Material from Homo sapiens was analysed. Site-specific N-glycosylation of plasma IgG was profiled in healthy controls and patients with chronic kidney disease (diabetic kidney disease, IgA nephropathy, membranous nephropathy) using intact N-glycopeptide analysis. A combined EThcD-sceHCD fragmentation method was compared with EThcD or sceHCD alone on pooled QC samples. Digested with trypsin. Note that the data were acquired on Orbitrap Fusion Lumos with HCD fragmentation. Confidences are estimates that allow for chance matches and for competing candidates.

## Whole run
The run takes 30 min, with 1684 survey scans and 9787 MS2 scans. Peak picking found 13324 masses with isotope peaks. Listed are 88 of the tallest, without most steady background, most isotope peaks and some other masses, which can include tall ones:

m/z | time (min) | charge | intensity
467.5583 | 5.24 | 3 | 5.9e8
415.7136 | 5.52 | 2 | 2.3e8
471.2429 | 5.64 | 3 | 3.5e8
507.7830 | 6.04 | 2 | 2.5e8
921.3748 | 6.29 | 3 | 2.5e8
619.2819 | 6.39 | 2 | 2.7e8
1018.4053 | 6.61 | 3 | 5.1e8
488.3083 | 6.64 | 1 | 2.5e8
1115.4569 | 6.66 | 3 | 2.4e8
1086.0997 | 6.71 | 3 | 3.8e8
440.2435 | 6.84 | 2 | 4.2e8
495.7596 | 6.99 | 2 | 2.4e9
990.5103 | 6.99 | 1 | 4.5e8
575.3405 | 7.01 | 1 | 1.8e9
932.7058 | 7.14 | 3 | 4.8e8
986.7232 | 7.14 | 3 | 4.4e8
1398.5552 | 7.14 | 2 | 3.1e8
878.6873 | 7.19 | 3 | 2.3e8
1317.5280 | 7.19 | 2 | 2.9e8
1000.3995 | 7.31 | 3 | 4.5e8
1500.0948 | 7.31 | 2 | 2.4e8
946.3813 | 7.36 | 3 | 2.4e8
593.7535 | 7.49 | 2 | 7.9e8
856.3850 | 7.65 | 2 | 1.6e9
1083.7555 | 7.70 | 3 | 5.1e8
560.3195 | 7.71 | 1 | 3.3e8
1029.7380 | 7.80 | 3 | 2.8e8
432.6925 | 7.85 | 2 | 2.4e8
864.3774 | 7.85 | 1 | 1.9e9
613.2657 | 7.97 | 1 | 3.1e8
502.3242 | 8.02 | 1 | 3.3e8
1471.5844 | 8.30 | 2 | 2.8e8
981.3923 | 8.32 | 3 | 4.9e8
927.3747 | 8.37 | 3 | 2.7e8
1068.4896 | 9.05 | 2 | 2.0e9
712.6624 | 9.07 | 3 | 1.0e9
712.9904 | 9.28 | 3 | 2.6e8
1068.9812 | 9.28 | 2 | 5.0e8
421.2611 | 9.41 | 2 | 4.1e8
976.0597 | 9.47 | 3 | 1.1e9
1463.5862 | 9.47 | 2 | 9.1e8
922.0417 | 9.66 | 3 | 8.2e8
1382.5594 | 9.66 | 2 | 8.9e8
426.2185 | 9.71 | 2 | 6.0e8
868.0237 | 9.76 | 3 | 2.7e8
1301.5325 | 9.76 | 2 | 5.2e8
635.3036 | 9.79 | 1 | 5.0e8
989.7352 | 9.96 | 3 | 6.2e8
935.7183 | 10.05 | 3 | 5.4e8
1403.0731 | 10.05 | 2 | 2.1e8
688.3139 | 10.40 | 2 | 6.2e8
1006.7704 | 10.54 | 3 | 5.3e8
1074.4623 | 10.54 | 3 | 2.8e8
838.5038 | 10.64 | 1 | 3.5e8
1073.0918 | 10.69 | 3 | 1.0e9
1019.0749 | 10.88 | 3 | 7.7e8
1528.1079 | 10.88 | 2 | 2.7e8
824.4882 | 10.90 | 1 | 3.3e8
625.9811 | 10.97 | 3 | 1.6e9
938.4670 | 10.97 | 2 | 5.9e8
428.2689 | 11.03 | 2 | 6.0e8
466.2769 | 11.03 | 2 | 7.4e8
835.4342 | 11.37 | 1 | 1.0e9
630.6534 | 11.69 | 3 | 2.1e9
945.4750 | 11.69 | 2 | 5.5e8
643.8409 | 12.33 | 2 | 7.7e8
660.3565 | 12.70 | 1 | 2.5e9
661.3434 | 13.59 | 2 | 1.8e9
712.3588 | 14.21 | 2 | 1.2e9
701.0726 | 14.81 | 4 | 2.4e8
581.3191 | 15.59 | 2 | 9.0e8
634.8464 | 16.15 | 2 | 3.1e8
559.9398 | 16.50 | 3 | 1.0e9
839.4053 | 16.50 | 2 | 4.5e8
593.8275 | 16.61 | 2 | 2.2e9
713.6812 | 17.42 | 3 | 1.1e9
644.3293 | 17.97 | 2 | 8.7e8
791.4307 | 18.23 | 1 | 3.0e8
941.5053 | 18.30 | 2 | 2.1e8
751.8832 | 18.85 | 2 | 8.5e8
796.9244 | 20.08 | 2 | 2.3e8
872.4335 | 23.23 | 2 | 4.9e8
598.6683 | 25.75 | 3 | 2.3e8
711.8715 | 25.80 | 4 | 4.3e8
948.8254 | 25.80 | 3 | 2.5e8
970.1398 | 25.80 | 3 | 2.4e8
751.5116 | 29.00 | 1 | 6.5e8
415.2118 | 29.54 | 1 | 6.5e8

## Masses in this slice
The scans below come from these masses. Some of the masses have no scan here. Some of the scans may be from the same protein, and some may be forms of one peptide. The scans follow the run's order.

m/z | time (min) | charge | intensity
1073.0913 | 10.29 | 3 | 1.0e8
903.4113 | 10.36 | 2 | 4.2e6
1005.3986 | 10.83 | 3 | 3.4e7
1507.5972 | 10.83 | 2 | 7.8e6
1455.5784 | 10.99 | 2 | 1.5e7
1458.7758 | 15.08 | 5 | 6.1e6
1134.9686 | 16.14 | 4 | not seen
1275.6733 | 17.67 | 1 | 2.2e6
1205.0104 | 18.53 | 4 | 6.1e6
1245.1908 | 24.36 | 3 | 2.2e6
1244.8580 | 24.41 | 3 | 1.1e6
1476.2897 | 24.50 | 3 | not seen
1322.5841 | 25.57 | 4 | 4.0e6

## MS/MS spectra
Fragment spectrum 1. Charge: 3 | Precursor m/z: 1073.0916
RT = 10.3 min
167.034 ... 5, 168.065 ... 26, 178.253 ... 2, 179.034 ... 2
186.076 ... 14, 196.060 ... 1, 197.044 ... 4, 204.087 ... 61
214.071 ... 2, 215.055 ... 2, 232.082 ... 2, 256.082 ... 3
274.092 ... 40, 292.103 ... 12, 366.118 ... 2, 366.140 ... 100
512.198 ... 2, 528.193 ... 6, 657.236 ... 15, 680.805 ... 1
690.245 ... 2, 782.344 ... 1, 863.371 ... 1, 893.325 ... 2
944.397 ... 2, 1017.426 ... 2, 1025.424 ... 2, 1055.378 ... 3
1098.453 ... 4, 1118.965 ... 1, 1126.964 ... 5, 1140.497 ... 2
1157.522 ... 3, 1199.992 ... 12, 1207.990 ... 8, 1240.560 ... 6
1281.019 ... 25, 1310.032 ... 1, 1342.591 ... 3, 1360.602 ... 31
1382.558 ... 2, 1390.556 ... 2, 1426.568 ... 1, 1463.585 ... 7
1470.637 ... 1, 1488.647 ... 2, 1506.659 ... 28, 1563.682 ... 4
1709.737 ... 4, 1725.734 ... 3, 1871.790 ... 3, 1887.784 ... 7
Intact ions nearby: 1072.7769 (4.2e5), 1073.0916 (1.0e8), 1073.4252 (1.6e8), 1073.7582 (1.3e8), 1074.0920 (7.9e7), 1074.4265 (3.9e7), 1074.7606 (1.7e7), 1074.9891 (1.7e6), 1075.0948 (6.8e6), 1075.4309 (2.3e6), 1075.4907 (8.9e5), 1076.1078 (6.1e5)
Best candidate: no reliable match

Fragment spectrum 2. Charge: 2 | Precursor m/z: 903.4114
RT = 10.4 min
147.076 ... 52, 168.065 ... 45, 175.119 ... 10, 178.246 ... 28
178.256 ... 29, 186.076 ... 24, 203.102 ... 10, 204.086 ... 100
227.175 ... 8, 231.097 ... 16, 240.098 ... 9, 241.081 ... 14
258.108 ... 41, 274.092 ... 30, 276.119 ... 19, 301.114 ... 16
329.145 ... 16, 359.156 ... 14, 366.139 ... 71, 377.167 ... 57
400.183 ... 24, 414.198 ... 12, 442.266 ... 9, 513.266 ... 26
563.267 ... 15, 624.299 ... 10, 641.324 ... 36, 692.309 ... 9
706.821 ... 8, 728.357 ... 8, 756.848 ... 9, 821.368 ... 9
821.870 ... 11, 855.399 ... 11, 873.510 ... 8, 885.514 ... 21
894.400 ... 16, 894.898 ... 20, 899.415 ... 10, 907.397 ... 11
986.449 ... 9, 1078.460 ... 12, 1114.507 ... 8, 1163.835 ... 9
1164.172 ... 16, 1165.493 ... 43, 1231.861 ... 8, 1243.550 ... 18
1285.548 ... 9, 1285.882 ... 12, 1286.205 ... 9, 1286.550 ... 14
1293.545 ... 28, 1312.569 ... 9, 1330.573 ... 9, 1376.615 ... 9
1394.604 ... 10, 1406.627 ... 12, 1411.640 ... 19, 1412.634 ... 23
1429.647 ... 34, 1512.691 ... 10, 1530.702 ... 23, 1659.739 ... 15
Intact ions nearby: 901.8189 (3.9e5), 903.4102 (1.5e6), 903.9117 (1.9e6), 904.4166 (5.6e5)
Best candidate: VDNALQSGNSQESVTEQ (99%)
Marked peaks: y3 377.167 | y1 147.076 | y11 1165.493 | y2-18 258.108 | b6 641.324 | b14 1429.647 | y12 1293.545 | b5 513.266 | b4 400.183 | b14-17 1412.634 | b15 1530.702 | p-17^2 894.898 | y2 276.119 | b14-18 1411.640 | b12 1243.550 | b3 329.145 | int DNA 301.114 | int TE 231.097 | p-18^2 894.400 | b16 1659.739 | y5 563.267 | y3-18 359.156 | y13 1406.627 | int DNAL 414.198 | y10 1078.460 | y8 907.397 | b6-17 624.299 | b15-18 1512.691 | b9 899.415 | int TE-28 203.102 | b10 986.449 | b13 1330.573 | b13-18 1312.569 | y6 692.309 | b11 1114.507 | b7 728.357

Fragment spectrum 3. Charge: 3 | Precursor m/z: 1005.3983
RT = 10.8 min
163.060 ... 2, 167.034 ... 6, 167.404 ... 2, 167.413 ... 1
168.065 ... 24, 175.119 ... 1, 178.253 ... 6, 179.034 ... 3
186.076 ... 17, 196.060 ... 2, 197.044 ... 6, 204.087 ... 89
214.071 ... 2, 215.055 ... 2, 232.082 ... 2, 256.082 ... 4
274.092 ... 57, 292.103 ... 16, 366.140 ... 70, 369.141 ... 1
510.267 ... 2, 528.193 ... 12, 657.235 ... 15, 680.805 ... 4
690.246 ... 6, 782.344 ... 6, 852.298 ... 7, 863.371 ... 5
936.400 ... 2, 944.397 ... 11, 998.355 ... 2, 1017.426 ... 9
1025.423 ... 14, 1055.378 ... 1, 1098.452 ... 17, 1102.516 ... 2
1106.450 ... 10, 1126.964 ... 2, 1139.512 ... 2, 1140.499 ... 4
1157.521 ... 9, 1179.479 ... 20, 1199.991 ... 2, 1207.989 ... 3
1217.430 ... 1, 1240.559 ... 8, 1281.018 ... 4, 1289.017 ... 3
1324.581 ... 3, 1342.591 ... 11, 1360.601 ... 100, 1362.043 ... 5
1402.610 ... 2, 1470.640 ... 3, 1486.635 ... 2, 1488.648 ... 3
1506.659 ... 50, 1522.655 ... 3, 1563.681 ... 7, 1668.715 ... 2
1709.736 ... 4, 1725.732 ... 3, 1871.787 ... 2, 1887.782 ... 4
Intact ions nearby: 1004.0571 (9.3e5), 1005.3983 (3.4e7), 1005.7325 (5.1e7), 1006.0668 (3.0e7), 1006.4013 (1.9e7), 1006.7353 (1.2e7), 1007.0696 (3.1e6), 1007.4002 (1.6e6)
Best candidate: EEQFN[Glycan:HexNAc3Hex5Fuc1NeuAc1]STFR (90%)
Marked peaks: Y1 1360.601 | oxonium HexNAc 204.087 | oxonium HexHexNAc 366.140 | oxonium NeuAc-H2O 274.092 | Y1+Fuc 1506.659 | oxonium HexNAc-2H2O 168.065 | oxonium HexNAc-H2O 186.076 | oxonium NeuAc 292.103 | oxonium HexHexNAcNeuAc 657.235 | Y5^2 1025.423 | oxonium Hex2HexNAc 528.193 | Y4^2 944.397 | Y0 1157.521 | Y2 1563.681 | Y2^2 782.344 | Y3^2 863.371 | Y4 1887.782 | Y1^2 680.805 | Y2+Fuc 1709.736 | Y3 1725.732 | y4 510.267 | b3-18 369.141 | y1 175.119

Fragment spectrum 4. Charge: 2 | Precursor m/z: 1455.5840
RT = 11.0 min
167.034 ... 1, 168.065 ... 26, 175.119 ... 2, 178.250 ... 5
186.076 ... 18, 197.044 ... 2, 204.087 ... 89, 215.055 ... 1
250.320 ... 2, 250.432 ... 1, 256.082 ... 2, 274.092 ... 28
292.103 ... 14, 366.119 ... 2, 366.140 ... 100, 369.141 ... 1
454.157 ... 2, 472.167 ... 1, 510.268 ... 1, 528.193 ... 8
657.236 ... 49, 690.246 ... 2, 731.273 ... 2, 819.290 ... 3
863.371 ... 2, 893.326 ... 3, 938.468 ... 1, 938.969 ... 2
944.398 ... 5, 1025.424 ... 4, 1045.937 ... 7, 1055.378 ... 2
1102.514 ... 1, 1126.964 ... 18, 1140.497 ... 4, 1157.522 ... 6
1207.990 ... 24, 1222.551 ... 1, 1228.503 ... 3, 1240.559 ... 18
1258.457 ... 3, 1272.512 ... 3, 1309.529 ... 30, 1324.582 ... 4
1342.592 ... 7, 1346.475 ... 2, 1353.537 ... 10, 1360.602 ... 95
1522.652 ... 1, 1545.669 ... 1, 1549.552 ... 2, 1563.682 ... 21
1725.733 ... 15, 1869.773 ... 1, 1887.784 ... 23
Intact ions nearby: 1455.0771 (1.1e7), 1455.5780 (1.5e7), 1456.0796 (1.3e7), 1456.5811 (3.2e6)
Best candidate: EEQFN[Glycan:HexNAc4Hex4NeuAc1]STFR picked at isotope +1 (90%)
Marked peaks: oxonium HexHexNAc 366.140 | Y1 1360.602 | oxonium HexNAc 204.087 | oxonium HexHexNAcNeuAc 657.236 | oxonium NeuAc-H2O 274.092 | oxonium HexNAc-2H2O 168.065 | Y4 1887.784 | Y2 1563.682 | oxonium HexNAc-H2O 186.076 | Y3 1725.733 | oxonium NeuAc 292.103 | oxonium Hex2HexNAc 528.193 | Y0 1157.522 | Y4^2 944.398 | Y5^2 1025.424 | Y3^2 863.371 | y1 175.119 | b3-18 369.141 | y4 510.268

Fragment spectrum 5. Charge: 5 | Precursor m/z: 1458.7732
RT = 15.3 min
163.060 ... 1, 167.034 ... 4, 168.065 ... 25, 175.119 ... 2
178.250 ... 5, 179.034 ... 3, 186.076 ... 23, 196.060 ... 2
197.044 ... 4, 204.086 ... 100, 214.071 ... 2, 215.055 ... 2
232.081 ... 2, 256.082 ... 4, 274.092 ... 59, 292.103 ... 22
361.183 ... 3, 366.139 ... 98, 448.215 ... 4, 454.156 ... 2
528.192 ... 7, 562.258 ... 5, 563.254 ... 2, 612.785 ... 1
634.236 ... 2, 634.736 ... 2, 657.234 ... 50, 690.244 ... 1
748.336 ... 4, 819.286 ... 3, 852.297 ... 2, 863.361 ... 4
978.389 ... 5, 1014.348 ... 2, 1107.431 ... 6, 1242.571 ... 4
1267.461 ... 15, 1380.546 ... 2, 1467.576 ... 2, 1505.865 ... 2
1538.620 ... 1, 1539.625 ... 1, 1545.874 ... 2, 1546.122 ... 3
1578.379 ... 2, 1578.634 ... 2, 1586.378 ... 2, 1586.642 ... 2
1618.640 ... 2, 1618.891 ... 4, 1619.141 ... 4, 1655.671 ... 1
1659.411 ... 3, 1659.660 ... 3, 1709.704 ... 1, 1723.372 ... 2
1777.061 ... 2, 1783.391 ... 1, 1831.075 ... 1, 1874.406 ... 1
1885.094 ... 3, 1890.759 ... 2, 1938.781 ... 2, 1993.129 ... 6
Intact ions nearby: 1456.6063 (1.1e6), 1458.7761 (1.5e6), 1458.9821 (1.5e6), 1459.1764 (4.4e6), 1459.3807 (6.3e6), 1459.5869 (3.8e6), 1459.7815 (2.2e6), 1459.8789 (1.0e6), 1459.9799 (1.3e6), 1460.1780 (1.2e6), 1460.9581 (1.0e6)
Best candidate: unknown

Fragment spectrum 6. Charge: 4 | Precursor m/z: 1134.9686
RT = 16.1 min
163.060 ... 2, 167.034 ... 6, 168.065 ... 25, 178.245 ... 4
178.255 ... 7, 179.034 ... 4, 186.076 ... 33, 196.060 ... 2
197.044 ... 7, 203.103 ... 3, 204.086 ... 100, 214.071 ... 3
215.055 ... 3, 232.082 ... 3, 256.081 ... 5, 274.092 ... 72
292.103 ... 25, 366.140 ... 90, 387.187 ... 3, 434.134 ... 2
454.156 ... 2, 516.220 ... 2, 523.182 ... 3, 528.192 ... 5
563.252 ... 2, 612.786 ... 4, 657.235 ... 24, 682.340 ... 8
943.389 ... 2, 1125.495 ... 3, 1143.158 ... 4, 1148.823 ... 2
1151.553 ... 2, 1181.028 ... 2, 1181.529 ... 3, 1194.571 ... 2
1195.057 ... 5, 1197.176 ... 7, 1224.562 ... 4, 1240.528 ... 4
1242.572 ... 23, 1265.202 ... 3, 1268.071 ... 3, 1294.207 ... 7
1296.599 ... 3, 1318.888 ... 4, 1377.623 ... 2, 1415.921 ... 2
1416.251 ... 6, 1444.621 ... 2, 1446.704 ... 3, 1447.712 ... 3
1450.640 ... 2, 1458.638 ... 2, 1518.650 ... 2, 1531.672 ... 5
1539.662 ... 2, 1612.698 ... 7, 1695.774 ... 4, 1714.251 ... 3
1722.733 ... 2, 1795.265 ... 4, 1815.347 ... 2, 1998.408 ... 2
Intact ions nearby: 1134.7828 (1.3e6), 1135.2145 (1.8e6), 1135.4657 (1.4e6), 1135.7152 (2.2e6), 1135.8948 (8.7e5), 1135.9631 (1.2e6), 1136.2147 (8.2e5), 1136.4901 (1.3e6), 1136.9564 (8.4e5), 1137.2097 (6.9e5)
Best candidate: unassigned

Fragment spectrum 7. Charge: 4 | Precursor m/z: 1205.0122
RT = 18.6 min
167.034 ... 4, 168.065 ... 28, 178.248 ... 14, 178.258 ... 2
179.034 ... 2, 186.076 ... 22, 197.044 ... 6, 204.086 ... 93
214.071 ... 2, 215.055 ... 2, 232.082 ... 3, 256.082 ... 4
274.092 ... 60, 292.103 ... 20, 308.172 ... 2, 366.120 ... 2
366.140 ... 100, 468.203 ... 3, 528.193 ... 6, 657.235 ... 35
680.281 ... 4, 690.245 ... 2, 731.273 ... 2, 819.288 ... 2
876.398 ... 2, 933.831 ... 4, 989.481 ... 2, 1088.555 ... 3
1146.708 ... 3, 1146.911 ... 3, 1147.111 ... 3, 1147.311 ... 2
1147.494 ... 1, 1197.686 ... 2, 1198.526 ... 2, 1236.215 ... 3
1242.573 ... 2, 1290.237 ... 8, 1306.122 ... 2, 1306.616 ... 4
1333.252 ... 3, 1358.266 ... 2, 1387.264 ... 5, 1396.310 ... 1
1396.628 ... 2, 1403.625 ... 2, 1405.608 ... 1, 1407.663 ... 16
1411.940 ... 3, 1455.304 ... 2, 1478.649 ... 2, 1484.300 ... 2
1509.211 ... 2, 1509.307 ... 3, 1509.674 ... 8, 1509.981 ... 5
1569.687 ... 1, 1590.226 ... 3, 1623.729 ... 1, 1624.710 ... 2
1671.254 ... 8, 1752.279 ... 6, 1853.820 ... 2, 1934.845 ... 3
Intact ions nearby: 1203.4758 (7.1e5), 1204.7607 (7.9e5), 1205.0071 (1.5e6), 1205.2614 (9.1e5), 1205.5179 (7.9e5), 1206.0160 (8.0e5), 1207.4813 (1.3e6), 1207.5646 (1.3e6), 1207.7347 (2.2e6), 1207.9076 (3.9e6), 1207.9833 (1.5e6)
Best candidate: LGHC[Carbamidomethyl]PDPVLVNGEFSSSGPVN[Glycan:HexNAc4Hex5NeuAc2]VSDK picked at isotope +1 (90%)
Marked peaks: oxonium HexHexNAc 366.140 | oxonium HexNAc 204.086 | oxonium NeuAc-H2O 274.092 | oxonium HexHexNAcNeuAc 657.235 | oxonium HexNAc-2H2O 168.065 | oxonium HexNAc-H2O 186.076 | oxonium NeuAc 292.103 | Y1^2 1407.663 | Y4^2 1671.254 | Y5^2 1752.279 | oxonium Hex2HexNAc 528.193 | b6 680.281 | Y0^2+i 1306.616 | b10 1088.555 | Y3^2 1590.226 | b4 468.203 | Y0^2 1306.122 | b8 876.398 | b3 308.172 | b9 989.481 | Y2^2 1509.211

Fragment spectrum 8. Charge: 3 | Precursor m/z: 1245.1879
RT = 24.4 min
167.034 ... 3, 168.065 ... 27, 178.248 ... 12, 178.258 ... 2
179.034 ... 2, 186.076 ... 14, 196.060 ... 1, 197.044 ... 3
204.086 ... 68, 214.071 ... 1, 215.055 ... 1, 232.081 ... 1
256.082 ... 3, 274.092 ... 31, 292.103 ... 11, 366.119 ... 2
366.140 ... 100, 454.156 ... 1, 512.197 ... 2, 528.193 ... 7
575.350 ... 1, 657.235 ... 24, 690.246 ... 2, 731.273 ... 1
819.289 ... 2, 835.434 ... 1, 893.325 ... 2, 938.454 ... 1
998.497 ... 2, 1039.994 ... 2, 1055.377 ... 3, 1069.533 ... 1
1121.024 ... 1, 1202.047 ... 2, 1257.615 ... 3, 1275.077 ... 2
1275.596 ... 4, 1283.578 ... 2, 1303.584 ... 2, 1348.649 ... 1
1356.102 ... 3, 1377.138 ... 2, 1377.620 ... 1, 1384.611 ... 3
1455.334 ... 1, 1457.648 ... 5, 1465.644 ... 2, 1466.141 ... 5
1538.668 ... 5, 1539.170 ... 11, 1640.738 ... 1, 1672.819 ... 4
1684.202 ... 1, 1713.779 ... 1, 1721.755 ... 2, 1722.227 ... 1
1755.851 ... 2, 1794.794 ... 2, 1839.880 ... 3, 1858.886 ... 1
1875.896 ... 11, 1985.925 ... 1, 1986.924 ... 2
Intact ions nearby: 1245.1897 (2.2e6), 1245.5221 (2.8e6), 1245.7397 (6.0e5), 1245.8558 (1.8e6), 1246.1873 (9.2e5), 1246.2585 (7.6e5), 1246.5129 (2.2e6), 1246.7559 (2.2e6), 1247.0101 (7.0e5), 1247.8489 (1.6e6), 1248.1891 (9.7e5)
Best candidate: N[Glycan:HexNAc4Hex5Fuc1NeuAc1]TSISTAYMELSSLR picked at isotope +1 (90%)
Marked peaks: oxonium HexHexNAc 366.140 | oxonium HexNAc 204.086 | oxonium NeuAc-H2O 274.092 | oxonium HexNAc-2H2O 168.065 | oxonium HexHexNAcNeuAc 657.235 | oxonium HexNAc-H2O 186.076 | oxonium NeuAc 292.103 | Y1 1875.896 | oxonium Hex2HexNAc 528.193 | Y0 1672.819 | y11 1257.615 | oxonium HexHexNAcFuc 512.197 | y8 998.497 | Y4^2 1202.047 | Y2^2 1039.994 | y9 1069.533 | Y3^2 1121.024 | Y1^2 938.454 | y7 835.434 | y5 575.350

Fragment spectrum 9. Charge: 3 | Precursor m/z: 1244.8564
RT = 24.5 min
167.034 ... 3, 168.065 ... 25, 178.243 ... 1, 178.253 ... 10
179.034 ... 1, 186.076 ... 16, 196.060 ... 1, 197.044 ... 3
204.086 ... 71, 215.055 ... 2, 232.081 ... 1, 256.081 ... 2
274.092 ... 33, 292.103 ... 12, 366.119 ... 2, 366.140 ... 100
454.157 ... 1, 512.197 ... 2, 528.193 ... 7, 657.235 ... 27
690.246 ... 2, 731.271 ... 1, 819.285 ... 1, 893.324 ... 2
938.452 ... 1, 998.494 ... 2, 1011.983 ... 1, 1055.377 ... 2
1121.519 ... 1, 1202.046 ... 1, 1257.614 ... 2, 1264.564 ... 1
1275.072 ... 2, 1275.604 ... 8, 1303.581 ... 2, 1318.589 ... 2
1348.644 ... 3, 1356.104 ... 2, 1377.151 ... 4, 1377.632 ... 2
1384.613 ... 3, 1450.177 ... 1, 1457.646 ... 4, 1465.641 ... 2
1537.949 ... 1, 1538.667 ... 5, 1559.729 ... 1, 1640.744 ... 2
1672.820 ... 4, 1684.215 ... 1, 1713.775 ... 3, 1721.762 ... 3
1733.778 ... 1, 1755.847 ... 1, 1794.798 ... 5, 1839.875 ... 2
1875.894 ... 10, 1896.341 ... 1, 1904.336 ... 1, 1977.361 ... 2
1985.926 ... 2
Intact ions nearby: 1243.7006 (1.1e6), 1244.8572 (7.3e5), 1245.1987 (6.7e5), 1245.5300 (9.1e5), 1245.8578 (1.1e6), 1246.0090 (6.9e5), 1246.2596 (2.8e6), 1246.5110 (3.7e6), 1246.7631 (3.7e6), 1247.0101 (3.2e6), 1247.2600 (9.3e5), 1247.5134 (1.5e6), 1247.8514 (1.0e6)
Best candidate: none found

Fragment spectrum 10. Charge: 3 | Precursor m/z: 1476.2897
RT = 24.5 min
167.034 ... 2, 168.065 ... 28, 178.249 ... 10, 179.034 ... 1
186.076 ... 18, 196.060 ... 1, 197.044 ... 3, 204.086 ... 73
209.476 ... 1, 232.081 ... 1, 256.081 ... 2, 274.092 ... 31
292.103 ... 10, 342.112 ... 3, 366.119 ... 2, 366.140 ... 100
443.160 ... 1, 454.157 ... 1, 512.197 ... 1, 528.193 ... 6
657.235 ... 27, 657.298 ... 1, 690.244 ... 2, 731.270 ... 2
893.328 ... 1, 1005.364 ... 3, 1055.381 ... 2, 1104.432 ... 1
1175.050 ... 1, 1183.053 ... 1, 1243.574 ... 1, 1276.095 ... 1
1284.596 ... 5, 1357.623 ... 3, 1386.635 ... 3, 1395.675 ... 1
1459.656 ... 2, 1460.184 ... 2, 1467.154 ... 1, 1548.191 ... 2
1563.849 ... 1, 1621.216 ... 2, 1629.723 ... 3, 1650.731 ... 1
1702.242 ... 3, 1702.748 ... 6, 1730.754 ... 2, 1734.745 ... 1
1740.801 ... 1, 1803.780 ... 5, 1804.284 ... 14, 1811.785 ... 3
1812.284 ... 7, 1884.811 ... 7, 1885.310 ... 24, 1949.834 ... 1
Best candidate: unknown

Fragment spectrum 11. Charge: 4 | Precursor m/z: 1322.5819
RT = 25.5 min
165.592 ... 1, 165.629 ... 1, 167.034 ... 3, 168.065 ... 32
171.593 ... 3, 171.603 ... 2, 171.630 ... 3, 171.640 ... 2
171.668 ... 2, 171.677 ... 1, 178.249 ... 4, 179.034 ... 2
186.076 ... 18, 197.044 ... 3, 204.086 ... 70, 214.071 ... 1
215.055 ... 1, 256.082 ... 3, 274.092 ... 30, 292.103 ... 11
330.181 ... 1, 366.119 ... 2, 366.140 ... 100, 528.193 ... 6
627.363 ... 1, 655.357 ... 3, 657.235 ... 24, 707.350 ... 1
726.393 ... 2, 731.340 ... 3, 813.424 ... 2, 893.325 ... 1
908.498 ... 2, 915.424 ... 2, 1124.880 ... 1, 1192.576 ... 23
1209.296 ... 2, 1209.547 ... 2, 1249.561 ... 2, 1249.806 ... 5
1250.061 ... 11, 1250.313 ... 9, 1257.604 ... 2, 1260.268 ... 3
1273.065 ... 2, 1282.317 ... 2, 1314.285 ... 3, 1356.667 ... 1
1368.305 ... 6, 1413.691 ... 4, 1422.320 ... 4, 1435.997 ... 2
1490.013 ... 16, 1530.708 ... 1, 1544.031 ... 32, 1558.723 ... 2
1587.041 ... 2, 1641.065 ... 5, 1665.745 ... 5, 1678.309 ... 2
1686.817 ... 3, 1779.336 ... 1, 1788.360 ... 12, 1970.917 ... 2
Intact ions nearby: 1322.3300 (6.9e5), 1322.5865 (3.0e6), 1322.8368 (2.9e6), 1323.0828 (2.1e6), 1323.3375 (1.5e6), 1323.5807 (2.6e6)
Best candidate: FSLLGHASISC[Carbamidomethyl]TVEN[Glycan:HexNAc4Hex5NeuAc1]ETIGVWRPSPPTC[Carbamidomethyl]EK picked at isotope +1 (90%)
Marked peaks: oxonium HexHexNAc 366.140 | oxonium HexNAc 204.086 | oxonium HexNAc-2H2O 168.065 | oxonium NeuAc-H2O 274.092 | oxonium HexHexNAcNeuAc 657.235 | Y1^3 1192.576 | oxonium HexNAc-H2O 186.076 | Y1^2 1788.360 | oxonium NeuAc 292.103 | Y4^3 1368.305 | oxonium Hex2HexNAc 528.193 | Y5^3 1422.320 | y12 1413.691 | Y2^3 1260.268 | y6 731.340 | Y3^3 1314.285 | Y0^2 1686.817 | b6 655.357 | y8 915.424 | b7 726.393 | b9-18 908.498 | Y3^2 1970.917 | y10 1257.604 | b8 813.424 | Y0^3 1124.880 | a6 627.363 | y12^2 707.350 | y11 1356.667 | b3-18 330.181

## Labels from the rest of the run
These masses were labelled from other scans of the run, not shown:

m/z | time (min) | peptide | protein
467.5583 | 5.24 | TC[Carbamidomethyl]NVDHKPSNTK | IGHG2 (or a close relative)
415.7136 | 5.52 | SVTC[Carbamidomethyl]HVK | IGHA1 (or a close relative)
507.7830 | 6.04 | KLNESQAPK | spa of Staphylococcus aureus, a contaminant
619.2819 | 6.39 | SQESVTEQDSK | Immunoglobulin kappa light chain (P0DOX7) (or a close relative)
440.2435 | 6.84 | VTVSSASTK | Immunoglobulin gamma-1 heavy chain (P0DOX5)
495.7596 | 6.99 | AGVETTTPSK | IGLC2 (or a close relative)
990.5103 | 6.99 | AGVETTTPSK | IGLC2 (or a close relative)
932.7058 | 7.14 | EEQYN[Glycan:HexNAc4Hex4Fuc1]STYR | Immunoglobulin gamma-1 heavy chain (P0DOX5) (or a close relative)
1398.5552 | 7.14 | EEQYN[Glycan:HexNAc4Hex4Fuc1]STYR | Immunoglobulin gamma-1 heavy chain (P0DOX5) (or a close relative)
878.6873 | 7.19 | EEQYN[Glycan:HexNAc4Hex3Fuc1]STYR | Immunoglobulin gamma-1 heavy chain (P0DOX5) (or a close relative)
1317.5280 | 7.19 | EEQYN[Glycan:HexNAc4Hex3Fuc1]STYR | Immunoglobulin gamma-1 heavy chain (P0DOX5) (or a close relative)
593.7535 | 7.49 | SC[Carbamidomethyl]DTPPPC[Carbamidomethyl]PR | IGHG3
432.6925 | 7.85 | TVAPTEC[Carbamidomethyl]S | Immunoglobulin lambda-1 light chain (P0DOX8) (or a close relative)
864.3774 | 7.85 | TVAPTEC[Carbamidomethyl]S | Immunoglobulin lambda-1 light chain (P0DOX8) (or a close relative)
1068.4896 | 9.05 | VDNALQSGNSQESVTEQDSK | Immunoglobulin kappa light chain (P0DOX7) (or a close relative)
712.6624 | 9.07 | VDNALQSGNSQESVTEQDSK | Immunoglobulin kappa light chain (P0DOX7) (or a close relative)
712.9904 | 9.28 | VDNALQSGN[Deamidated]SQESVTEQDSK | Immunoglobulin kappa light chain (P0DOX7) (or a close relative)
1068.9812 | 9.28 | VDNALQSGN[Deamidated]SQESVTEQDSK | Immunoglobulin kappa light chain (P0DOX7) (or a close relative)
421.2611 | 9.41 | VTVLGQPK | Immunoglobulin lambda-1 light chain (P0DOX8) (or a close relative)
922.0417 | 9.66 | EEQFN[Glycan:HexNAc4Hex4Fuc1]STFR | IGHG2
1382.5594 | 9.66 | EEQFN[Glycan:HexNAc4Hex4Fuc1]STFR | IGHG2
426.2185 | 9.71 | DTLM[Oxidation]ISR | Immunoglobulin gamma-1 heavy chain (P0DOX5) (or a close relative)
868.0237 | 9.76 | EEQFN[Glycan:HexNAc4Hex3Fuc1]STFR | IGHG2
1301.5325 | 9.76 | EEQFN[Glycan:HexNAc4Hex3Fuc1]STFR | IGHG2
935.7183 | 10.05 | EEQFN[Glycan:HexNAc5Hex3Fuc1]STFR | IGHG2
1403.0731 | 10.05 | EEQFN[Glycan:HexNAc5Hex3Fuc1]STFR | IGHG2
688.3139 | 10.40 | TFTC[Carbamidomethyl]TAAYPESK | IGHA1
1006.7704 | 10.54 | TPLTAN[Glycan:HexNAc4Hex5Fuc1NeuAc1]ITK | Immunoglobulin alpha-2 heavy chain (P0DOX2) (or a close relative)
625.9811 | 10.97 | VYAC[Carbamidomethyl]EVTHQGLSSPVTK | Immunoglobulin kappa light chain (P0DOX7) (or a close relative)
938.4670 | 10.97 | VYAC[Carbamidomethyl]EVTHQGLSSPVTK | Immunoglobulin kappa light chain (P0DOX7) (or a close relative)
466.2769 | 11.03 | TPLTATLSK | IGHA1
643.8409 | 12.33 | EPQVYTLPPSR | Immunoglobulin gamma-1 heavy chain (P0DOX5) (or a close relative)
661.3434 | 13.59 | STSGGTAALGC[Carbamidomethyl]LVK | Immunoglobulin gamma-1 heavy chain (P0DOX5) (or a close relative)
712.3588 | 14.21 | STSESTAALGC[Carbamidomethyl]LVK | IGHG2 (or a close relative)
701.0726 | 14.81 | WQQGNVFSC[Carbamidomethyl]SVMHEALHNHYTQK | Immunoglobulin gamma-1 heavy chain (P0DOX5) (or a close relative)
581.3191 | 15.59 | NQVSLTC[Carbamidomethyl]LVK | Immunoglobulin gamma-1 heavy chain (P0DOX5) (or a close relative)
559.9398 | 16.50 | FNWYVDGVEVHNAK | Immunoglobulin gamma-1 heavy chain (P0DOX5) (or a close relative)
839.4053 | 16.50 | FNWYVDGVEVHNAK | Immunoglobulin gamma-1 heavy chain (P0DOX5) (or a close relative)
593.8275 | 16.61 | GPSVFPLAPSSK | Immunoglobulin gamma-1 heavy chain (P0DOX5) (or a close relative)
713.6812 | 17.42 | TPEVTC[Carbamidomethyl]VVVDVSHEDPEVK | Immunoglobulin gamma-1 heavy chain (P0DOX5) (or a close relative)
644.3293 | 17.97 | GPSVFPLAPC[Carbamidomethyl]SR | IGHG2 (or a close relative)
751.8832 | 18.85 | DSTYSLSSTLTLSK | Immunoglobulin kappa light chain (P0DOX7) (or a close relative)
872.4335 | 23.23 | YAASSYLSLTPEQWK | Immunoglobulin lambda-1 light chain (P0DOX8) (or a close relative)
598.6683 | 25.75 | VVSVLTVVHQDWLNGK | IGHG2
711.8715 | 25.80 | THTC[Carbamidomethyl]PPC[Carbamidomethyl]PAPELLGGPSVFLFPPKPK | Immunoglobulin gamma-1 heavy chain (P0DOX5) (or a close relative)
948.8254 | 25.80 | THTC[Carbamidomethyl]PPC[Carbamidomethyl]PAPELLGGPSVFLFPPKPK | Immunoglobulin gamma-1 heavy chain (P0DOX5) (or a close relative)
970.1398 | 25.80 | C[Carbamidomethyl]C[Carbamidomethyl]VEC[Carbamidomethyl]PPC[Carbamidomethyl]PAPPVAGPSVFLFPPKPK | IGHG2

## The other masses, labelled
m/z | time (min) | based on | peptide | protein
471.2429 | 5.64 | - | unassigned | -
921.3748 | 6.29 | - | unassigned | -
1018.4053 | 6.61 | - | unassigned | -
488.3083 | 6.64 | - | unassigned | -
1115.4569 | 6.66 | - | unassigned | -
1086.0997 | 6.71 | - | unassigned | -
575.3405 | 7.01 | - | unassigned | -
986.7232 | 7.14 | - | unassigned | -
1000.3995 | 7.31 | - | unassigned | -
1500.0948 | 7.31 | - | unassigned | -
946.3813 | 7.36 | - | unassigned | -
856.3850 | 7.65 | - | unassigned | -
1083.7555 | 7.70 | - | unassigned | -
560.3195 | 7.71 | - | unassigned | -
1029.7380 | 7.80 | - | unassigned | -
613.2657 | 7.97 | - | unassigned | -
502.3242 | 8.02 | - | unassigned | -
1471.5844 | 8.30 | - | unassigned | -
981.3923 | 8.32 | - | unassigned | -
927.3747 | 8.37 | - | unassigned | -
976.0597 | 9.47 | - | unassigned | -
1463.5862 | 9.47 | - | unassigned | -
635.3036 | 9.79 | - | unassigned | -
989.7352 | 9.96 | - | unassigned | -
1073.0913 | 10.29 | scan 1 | unassigned | -
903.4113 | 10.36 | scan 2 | VDNALQSGNSQESVTEQ | Immunoglobulin kappa light chain (P0DOX7) (or a close relative)
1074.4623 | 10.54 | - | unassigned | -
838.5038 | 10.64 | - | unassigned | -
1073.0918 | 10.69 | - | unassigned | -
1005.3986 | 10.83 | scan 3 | EEQFN[Glycan:HexNAc3Hex5Fuc1NeuAc1]STFR | IGHG2
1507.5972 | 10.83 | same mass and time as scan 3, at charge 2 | EEQFN[Glycan:HexNAc3Hex5Fuc1NeuAc1]STFR | IGHG2
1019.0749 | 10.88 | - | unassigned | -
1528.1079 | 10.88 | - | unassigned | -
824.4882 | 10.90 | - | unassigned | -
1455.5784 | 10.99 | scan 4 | EEQFN[Glycan:HexNAc4Hex4NeuAc1]STFR picked at isotope +1 | IGHG2
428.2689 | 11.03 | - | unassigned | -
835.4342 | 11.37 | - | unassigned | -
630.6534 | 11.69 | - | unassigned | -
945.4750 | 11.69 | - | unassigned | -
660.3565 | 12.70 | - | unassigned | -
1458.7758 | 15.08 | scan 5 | unassigned | -
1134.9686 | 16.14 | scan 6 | unassigned | -
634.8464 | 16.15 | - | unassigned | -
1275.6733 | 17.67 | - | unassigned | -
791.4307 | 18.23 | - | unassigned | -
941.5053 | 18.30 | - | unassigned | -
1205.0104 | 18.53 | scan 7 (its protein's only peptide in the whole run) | LGHC[Carbamidomethyl]PDPVLVNGEFSSSGPVN[Glycan:HexNAc4Hex5NeuAc2]VSDK picked at isotope +1 | C4BPB (rests on one peptide)
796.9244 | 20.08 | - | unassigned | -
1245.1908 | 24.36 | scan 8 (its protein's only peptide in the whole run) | N[Glycan:HexNAc4Hex5Fuc1NeuAc1]TSISTAYMELSSLR picked at isotope +1 | IGHV1-8 (rests on one peptide)
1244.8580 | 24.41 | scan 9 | unassigned | -
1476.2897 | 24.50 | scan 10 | unassigned | -
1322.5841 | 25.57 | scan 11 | FSLLGHASISC[Carbamidomethyl]TVEN[Glycan:HexNAc4Hex5NeuAc1]ETIGVWRPSPPTC[Carbamidomethyl]EK picked at isotope +1 | C4BPA
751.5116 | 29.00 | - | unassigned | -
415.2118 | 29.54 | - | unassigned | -